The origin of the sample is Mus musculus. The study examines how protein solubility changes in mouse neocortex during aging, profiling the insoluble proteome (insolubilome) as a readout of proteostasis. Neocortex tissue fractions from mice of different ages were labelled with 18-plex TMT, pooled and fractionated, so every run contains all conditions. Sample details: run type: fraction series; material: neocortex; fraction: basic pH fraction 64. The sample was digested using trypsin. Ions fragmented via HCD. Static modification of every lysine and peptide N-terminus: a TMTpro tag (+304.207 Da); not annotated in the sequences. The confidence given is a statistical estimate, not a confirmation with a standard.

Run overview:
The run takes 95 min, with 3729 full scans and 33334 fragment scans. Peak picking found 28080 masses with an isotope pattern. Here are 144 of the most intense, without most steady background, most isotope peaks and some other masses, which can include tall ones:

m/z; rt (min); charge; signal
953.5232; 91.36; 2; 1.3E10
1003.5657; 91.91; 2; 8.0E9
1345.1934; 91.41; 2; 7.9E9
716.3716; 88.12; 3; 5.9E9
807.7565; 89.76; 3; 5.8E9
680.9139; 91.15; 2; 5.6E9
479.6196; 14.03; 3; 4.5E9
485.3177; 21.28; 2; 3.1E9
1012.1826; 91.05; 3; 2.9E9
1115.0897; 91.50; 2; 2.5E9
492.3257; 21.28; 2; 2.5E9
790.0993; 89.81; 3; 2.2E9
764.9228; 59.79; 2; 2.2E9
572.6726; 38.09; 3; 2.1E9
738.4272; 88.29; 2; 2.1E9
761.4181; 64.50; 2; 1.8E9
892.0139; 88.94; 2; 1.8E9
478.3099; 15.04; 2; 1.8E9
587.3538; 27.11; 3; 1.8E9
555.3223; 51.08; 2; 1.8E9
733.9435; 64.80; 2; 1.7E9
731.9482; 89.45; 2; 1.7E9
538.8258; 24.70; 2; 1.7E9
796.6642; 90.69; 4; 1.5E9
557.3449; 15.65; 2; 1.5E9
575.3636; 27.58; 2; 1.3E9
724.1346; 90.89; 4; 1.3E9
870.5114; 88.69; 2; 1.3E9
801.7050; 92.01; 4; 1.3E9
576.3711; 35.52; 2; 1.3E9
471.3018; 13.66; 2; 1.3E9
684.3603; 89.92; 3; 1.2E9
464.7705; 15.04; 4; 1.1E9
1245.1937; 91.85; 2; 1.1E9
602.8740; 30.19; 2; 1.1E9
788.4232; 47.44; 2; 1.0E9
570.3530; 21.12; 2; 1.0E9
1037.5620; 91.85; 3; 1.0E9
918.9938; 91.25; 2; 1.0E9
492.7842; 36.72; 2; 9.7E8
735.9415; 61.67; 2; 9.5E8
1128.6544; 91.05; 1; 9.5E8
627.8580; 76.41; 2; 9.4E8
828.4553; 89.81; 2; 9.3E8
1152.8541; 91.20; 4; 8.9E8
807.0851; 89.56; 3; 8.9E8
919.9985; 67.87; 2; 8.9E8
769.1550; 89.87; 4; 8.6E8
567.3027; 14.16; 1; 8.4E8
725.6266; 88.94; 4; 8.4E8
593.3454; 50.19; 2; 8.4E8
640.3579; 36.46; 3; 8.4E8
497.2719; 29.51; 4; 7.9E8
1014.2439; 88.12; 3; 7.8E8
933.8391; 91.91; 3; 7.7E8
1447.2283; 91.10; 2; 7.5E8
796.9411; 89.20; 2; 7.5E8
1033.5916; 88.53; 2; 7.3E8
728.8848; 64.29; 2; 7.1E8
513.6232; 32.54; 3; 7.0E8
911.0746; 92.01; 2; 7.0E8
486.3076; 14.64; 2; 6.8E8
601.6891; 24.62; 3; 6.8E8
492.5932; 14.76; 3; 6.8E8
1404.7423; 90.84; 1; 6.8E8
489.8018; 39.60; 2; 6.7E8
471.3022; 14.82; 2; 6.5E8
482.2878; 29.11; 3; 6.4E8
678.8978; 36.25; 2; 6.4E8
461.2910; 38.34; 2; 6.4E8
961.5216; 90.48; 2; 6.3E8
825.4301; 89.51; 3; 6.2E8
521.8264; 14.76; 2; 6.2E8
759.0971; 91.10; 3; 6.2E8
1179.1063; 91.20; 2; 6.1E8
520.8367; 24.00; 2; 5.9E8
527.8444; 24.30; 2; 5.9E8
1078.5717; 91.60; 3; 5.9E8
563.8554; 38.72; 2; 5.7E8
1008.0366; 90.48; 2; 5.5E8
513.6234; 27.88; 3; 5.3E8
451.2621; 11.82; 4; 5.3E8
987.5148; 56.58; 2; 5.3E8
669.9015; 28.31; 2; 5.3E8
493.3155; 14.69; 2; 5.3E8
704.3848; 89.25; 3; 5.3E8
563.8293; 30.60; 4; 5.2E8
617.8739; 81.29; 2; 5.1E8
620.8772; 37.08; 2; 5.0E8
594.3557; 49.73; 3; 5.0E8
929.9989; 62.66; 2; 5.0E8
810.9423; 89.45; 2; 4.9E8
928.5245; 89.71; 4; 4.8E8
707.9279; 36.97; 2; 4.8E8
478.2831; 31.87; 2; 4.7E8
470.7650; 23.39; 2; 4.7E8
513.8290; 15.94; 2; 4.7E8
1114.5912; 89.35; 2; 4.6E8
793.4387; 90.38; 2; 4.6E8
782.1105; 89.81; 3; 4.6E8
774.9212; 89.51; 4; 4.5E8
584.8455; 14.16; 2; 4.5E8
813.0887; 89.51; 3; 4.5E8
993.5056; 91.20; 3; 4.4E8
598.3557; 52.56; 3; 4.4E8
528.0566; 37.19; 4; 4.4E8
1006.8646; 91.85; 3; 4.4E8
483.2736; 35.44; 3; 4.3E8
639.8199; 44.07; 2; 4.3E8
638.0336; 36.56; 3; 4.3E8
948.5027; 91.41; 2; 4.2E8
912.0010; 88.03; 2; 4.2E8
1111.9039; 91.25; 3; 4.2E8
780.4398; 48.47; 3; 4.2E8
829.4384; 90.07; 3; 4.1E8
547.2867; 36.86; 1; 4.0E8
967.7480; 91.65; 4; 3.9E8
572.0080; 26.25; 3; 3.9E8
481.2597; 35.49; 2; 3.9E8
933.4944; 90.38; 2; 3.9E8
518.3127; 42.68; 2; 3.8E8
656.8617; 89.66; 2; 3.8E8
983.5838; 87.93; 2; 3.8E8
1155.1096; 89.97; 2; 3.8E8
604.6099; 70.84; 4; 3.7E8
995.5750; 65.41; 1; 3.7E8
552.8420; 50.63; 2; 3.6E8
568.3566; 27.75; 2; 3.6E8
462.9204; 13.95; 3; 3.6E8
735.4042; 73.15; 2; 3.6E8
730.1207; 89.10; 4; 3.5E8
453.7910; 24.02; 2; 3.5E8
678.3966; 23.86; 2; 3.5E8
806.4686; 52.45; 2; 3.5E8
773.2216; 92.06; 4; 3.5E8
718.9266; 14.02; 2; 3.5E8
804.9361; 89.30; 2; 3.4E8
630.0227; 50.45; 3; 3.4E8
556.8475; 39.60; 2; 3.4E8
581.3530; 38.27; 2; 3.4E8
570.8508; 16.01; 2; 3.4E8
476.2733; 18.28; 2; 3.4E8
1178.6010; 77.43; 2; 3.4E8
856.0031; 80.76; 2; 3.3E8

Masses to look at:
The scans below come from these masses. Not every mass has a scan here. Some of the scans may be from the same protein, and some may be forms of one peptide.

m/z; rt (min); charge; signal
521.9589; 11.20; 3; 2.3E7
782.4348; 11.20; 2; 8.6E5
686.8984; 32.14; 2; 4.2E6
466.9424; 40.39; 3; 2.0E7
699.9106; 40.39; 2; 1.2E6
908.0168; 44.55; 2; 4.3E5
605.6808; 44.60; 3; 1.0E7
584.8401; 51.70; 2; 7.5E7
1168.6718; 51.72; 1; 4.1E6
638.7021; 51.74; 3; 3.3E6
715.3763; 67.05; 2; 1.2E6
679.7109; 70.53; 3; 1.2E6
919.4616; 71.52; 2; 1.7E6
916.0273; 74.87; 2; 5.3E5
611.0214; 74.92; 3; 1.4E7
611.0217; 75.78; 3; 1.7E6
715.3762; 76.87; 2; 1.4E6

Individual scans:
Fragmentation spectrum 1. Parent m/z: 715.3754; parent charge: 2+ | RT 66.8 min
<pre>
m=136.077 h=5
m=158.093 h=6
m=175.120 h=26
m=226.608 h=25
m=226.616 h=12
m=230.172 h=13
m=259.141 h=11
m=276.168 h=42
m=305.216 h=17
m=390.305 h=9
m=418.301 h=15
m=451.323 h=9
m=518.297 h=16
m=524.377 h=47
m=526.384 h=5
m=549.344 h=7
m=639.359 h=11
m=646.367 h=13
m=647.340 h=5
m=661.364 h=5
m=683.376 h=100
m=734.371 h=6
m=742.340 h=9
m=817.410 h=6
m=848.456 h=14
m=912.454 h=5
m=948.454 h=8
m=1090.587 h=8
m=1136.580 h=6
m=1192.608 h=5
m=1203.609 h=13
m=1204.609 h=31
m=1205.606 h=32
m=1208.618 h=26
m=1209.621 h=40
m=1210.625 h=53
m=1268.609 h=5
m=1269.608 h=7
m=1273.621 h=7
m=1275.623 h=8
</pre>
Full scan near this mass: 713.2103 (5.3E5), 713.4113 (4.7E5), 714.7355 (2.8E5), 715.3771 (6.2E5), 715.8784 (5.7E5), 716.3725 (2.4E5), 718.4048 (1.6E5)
Best match: LMM(+15.99)SELETR
Match probability: 95%
Lower-ranked matches: none in contention
Source protein: Adenylate kinase 4, mitochondrial (Ak4, Q9WUR9)
Peak labels:
y1-NH3 158.093
y1 175.120
y2-NH3 259.141
y2 276.168
whole tag 305.216
a1 390.305
b1 418.301
y4 518.297
b2 549.344
y5 647.340
prec-CH4SO^2+ 683.376
y6 734.371
y7-CH4SO 817.410
b5-CH4SO 848.456
b5 912.454
y8-CH4SO 948.454
b7-CH4SO 1090.587
b7-H2O 1136.580

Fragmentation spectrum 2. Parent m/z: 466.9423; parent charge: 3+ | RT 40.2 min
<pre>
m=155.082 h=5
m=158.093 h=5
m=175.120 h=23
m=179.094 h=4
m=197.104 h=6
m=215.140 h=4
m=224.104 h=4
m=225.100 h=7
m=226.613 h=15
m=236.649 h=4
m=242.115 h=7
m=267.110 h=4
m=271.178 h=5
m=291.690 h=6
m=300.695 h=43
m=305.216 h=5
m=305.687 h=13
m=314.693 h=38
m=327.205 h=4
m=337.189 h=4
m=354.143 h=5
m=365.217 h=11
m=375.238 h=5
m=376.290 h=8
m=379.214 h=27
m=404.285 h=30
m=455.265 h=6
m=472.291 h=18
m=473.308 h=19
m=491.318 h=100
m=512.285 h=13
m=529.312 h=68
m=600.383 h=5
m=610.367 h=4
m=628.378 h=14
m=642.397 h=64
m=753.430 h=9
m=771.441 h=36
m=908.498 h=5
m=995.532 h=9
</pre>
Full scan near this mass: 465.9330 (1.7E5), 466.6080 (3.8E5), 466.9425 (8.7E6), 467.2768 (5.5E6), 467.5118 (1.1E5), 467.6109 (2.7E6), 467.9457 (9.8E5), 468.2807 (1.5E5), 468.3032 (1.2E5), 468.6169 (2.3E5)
Best match: VSHELGPSLR
Match probability: 99%
Lower-ranked matches: none in contention
Source protein: ATP-dependent RNA helicase DHX30 (Dhx30, Q99PU8)
Peak labels:
int. GP 155.082
y1-NH3 158.093
y1 175.120
int. SH-CO 197.104
int. GPS-H2O 224.104
int. SH 225.100
y4^2+ 236.649
int. GPS 242.115
int. HE 267.110
y2-NH3 271.178
whole tag 305.216
b3-H2O^2+ 305.687
b3^2+ 314.693
int. SHE 354.143
y3 375.238
a1 376.290
b4^2+ 379.214
b1 404.285
y4-NH3 455.265
y4 472.291
b2-H2O 473.308
b2 491.318
y5-NH3 512.285
y5 529.312
a3 600.383
b3-H2O 610.367
b3 628.378
y6 642.397
y7-H2O 753.430
y7 771.441
y8 908.498
y9 995.532

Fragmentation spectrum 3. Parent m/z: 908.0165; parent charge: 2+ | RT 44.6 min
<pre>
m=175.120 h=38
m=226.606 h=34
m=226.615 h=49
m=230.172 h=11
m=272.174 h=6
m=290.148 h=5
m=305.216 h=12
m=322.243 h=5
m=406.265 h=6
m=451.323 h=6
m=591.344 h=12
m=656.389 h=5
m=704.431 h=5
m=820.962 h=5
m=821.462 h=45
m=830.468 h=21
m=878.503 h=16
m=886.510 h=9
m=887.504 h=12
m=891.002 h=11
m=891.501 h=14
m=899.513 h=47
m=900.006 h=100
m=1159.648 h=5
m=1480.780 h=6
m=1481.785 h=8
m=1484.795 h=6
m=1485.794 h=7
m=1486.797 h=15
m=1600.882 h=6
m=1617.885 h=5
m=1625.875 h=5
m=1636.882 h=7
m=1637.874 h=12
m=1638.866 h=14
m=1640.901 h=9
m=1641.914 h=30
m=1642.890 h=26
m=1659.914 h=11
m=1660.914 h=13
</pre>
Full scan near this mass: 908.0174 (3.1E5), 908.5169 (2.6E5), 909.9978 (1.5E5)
Best match: TANLGAGAAQPLRDR
Match probability: 90%
Lower-ranked matches: none in contention
Source protein: Apolipoprotein E (Apoe, P08226)
Peak labels:
y1 175.120
y2 290.148
whole tag 305.216
b1 406.265
b3 591.344
y5 656.389
b4 704.431
b14^2+ 820.962
b10 1159.648

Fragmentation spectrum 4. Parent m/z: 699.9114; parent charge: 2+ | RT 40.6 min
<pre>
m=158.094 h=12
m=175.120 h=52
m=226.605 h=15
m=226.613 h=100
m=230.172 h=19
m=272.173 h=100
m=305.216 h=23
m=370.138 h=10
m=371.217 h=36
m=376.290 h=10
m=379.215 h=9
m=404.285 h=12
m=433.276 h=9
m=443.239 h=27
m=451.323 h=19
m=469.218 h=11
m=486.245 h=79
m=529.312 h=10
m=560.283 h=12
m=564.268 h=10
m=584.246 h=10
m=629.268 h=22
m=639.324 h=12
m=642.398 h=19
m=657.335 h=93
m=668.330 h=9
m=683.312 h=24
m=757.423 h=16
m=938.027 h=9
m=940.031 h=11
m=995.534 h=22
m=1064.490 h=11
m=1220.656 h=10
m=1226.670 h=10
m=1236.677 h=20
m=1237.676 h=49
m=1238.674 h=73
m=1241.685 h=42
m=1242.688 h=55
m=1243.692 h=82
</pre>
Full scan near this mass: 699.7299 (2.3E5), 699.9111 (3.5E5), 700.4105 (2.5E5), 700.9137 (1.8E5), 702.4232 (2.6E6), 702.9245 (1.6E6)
Same neutral mass as scan 2, at another charge and at about the same time. Recurring here: scan 2's b1, y1, y5, y6 and y9.
Best match: VSHELGPSLR
Match probability: 90%
Lower-ranked matches: none in contention
Source protein: ATP-dependent RNA helicase DHX30 (Dhx30, Q99PU8)
Peak labels:
y1-NH3 158.094
y1 175.120
whole tag 305.216
a1 376.290
b1 404.285
y5 529.312
y6 642.398
b4 757.423
y9 995.534

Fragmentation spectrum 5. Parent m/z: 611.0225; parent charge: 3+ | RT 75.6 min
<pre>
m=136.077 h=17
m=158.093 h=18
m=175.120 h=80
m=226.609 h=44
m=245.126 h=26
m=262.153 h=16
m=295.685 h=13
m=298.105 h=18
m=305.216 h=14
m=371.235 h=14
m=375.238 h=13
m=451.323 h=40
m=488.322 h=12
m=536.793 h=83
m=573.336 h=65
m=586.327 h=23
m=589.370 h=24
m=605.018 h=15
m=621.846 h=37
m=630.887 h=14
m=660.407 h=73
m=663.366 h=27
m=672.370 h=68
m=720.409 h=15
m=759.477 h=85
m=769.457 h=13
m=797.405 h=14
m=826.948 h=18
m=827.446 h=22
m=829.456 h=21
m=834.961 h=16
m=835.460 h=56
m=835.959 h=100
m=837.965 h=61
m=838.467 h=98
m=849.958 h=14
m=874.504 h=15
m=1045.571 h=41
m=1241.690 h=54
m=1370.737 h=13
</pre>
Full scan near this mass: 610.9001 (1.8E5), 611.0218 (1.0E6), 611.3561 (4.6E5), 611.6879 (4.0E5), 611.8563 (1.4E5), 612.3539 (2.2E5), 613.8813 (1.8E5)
Best match: REPVGNDVATILSR
Match probability: 99%
Lower-ranked matches: none in contention
Source protein: Actin-binding protein WASF3 (Wasf3, Q8VHI6)
Peak labels:
y1-NH3 158.093
y1 175.120
y2-NH3 245.126
y2 262.153
b2^2+ 295.685
whole tag 305.216
y7-H2O^2+ 371.235
y3 375.238
y4 488.322
b7^2+ 536.793
b2-NH3 573.336
b8^2+ 586.327
y5 589.370
prec-H2O^3+ 605.018
b9^2+ 621.846
y6 660.407
b10-H2O^2+ 663.366
b10^2+ 672.370
y7 759.477
b4-NH3 769.457
y8 874.504
y10 1045.571
y12 1241.690
y13 1370.737

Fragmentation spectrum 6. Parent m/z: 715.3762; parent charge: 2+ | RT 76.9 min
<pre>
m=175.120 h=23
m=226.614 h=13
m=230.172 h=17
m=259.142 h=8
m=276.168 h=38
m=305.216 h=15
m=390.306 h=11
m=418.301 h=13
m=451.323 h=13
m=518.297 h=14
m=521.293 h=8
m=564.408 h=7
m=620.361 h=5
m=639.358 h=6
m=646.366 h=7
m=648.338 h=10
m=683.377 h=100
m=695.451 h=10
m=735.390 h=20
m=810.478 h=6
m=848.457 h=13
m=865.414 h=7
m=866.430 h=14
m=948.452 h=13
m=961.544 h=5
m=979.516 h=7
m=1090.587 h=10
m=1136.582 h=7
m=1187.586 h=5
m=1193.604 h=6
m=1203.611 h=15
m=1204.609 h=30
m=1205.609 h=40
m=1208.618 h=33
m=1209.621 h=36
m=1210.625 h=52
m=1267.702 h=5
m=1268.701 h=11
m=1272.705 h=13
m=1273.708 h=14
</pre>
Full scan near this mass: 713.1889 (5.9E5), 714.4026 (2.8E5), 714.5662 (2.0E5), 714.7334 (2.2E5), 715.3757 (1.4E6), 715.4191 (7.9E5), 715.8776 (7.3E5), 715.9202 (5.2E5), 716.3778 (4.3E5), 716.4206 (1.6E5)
Same precursor as scan 1, but 10 min later. A modification may sit on another residue here, which would move the fragments between the two sites. Recurring here: scan 1's b1, y1, y2 and y4.
Best match: LM(+15.99)MSELETR
Match probability: 95%
Lower-ranked matches: none in contention
Source protein: Adenylate kinase 4, mitochondrial (Ak4, Q9WUR9)
Peak labels:
y1 175.120
y2-NH3 259.142
y2 276.168
whole tag 305.216
a1 390.306
b1 418.301
y4 518.297
prec-CH4SO^2+ 683.377
b5-CH4SO 848.457
y7 865.414
y8-CH4SO 948.452
b6-CH4SO 961.544
b7-CH4SO 1090.587
b7-H2O 1136.582
Likely interfering peptide: SEVDMLK (2+), giving y1 451.323, b2 521.293, y2 564.408, b3 620.361, y3 695.451, b4 735.390, y4 810.478, b5 866.430, b6 979.516

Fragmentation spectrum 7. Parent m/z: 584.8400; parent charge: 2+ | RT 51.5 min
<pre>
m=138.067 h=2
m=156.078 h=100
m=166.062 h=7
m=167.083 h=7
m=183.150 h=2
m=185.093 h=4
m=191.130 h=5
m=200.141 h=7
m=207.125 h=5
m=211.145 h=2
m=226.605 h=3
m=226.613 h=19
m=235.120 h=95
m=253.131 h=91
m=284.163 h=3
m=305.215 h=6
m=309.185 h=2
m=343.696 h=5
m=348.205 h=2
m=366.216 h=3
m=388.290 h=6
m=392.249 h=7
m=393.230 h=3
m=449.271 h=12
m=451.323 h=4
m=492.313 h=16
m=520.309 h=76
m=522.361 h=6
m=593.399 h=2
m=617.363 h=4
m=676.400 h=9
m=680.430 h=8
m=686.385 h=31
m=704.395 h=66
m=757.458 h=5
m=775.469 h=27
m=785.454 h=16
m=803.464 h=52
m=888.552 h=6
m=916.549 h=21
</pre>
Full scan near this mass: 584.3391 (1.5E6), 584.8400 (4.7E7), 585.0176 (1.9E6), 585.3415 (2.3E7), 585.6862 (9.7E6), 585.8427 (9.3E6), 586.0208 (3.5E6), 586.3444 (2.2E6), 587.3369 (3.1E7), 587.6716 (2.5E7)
Best match: SGAPSVLPH
Match probability: 99%
Lower-ranked matches: none in contention
Source protein: Calcium/calmodulin-dependent protein kinase type II subunit alpha (Camk2a, P11798)
Peak labels:
y1-H2O 138.067
y1 156.078
int. PS-H2O 167.083
int. LP-CO 183.150
int. PS 185.093
int. LP 211.145
y2-H2O 235.120
y2 253.131
int. PSV 284.163
whole tag 305.215
y3-H2O 348.205
y3 366.216
b1 392.249
b2 449.271
a3 492.313
b3 520.309
b4 617.363
a5 676.400
b5-H2O 686.385
b5 704.395
a6 775.469
b6-H2O 785.454
b6 803.464
a7 888.552
b7 916.549

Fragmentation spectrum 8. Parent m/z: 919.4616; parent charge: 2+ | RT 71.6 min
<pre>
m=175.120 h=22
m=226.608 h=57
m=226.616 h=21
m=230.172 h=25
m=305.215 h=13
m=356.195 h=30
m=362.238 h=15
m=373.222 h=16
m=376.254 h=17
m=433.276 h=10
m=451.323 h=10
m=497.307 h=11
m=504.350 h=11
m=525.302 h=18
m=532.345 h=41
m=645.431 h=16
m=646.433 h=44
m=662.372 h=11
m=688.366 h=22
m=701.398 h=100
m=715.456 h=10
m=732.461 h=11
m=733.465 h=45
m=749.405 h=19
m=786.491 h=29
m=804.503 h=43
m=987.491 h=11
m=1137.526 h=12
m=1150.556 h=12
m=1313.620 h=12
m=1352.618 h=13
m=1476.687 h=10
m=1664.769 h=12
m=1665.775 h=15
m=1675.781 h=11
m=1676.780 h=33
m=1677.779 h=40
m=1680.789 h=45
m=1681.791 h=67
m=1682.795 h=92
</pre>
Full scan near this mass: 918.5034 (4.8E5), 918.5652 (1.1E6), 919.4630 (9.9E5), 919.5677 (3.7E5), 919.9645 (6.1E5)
Best match: GYYYNGDSAGLPTR
Match probability: 99%
Lower-ranked matches: none in contention
Source protein: Ubiquitin-like modifier-activating enzyme ATG7 (Atg7, Q9D906)
Peak labels:
y1 175.120
whole tag 305.215
y3-NH3 356.195
b1 362.238
y3 373.222
a2 497.307
b2 525.302
b3 688.366
y7 701.398
y10 987.491
b7 1137.526
y11 1150.556
y12 1313.620
b10 1352.618
y13 1476.687

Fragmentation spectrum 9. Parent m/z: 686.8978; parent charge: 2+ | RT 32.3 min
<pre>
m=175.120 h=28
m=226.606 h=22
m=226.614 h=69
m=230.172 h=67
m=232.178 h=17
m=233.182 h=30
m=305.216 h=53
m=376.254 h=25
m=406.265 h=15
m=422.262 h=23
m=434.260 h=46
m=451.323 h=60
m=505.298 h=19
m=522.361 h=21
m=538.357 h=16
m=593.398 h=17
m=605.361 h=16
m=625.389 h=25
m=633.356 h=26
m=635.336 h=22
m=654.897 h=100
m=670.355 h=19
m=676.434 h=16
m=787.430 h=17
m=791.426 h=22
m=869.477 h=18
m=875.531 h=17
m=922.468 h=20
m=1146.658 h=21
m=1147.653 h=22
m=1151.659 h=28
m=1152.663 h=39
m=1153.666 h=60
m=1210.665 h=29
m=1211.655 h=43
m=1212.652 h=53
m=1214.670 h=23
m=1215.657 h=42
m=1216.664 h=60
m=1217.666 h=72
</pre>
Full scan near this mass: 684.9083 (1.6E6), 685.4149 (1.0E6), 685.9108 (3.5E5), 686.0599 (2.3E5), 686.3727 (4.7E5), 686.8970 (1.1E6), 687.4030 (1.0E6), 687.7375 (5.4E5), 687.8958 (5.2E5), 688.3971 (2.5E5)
Best match: EAQM(+15.99)AAK
Match probability: 90%
Lower-ranked matches: none in contention
Source protein: Stathmin (Stmn1, P54227)
Peak labels:
whole tag 305.216
a1 406.265
b1 434.260
y1 451.323
b2 505.298
y2 522.361
y3 593.398
a3 605.361
b3 633.356
prec-CH4SO^2+ 654.897
y4-CH4SO 676.434
b5-CH4SO 787.430
y6-CH4SO 875.531
b6 922.468

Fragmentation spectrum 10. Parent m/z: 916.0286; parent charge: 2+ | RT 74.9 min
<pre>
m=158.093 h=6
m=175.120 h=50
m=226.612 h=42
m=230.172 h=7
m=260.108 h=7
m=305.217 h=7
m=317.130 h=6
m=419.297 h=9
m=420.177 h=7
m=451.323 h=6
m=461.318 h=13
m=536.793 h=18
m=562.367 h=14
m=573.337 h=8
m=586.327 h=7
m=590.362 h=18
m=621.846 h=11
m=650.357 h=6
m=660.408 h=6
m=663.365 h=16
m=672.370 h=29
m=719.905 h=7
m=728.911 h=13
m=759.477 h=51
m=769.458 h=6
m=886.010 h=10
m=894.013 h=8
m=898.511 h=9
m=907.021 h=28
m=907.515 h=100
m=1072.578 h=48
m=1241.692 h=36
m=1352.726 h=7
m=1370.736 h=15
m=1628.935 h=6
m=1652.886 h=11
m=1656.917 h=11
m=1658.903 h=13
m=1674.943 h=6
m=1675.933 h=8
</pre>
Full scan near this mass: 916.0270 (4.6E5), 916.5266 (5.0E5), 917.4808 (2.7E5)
Same neutral mass as scan 5, at another charge. Shared peaks include scan 5's b8^2+, b9^2+, b10^2+, y1, y6, y7, y12 and y13.
Best match: REPVGNDVATILSR
Match probability: 99%
Lower-ranked matches: none in contention
Source protein: Actin-binding protein WASF3 (Wasf3, Q8VHI6)
Peak labels:
y1-NH3 158.093
y1 175.120
whole tag 305.217
b1 461.318
b7^2+ 536.793
a2 562.367
b2-NH3 573.337
b8^2+ 586.327
b2 590.362
b9^2+ 621.846
y6 660.408
b10-H2O^2+ 663.365
b10^2+ 672.370
b11-H2O^2+ 719.905
b11^2+ 728.911
y7 759.477
b4-NH3 769.458
prec-H2O^2+ 907.021
prec-NH3^2+ 907.515
b7 1072.578
y12 1241.692
y13-H2O 1352.726
y13 1370.736

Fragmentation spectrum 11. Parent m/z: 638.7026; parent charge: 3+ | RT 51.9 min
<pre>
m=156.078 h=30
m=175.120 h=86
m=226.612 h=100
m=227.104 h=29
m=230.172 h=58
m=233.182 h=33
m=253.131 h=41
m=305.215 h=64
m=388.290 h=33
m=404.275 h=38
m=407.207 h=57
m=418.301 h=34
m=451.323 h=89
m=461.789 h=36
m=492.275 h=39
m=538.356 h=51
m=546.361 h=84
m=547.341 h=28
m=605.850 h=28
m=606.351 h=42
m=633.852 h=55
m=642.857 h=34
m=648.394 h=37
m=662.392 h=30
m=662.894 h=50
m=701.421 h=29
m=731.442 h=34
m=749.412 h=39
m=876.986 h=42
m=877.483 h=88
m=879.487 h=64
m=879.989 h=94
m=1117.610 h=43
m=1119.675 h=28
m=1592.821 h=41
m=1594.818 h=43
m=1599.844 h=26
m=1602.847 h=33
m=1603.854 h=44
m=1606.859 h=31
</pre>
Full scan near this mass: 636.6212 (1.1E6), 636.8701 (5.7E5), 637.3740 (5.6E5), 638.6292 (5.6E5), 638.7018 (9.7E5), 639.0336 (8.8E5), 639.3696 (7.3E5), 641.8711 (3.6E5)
Best match: LETQTDDSKLR
Match probability: 99%
Lower-ranked matches: none in contention
Source protein: WD repeat-containing protein 35 (Wdr35, Q8BND3)
Peak labels:
y1 175.120
whole tag 305.215
y4^2+ 404.275
b1 418.301
y5^2+ 461.789
b2 547.341
y8^2+ 633.852
b3 648.394

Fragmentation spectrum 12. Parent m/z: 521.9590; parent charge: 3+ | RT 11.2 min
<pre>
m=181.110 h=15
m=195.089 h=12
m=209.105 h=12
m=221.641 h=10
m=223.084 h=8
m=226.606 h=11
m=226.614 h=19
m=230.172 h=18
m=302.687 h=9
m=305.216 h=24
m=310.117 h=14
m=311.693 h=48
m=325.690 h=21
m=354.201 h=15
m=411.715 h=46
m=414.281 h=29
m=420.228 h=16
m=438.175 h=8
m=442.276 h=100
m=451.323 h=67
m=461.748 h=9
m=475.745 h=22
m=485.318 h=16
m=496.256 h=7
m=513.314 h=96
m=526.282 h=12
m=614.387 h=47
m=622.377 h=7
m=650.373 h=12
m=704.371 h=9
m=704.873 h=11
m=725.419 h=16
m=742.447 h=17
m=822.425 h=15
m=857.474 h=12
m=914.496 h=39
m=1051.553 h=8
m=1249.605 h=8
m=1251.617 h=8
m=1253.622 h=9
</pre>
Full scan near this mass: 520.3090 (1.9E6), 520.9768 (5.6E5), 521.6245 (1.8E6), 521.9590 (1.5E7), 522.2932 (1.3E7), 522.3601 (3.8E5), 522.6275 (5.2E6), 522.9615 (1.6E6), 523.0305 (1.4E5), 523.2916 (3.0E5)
Best match: HAHGDQYK
Match probability: 99%
Lower-ranked matches: none in contention
Source protein: Isocitrate dehydrogenase [NADP], mitochondrial (Idh2, P54071)
Peak labels:
int. AH-CO 181.110
int. HG 195.089
int. AH 209.105
b1^2+ 221.641
whole tag 305.216
int. HGD 310.117
b3^2+ 325.690
b4^2+ 354.201
b5^2+ 411.715
a1 414.281
int. HGDQ 438.175
b1 442.276
y1 451.323
b6^2+ 475.745
a2 485.318
b2 513.314
y6^2+ 526.282
y2 614.387
a3 622.377
b3 650.373
y3-NH3 725.419
y3 742.447
b5 822.425
y4 857.474
y5 914.496
y6 1051.553

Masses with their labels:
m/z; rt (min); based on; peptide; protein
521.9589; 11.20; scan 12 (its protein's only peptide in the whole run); HAHGDQYK; Idh2 (rests on one peptide)
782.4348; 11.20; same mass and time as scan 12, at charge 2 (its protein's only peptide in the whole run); HAHGDQYK; Idh2 (rests on one peptide)
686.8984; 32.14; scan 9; EAQM(+15.99)AAK; Stmn1
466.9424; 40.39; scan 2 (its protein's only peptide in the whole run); VSHELGPSLR; Dhx30 (rests on one peptide)
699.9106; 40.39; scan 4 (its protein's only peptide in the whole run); VSHELGPSLR; Dhx30 (rests on one peptide)
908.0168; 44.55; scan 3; TANLGAGAAQPLRDR; Apoe
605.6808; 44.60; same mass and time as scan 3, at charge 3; TANLGAGAAQPLRDR; Apoe
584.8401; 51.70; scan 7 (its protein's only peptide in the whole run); SGAPSVLPH; Camk2a (rests on one peptide)
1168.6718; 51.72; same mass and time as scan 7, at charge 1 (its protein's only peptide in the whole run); SGAPSVLPH; Camk2a (rests on one peptide)
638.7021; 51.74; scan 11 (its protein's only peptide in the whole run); LETQTDDSKLR; Wdr35 (rests on one peptide)
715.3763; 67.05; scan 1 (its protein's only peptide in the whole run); LMM(+15.99)SELETR; Ak4 (rests on one peptide)
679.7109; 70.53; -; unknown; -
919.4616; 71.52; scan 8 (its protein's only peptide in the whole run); GYYYNGDSAGLPTR; Atg7 (rests on one peptide)
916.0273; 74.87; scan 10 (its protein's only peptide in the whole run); REPVGNDVATILSR; Wasf3 (rests on one peptide)
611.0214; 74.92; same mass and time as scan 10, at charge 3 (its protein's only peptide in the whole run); REPVGNDVATILSR; Wasf3 (rests on one peptide)
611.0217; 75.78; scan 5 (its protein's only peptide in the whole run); REPVGNDVATILSR; Wasf3 (rests on one peptide)
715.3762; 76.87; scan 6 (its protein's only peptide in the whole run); LM(+15.99)MSELETR; Ak4 (rests on one peptide)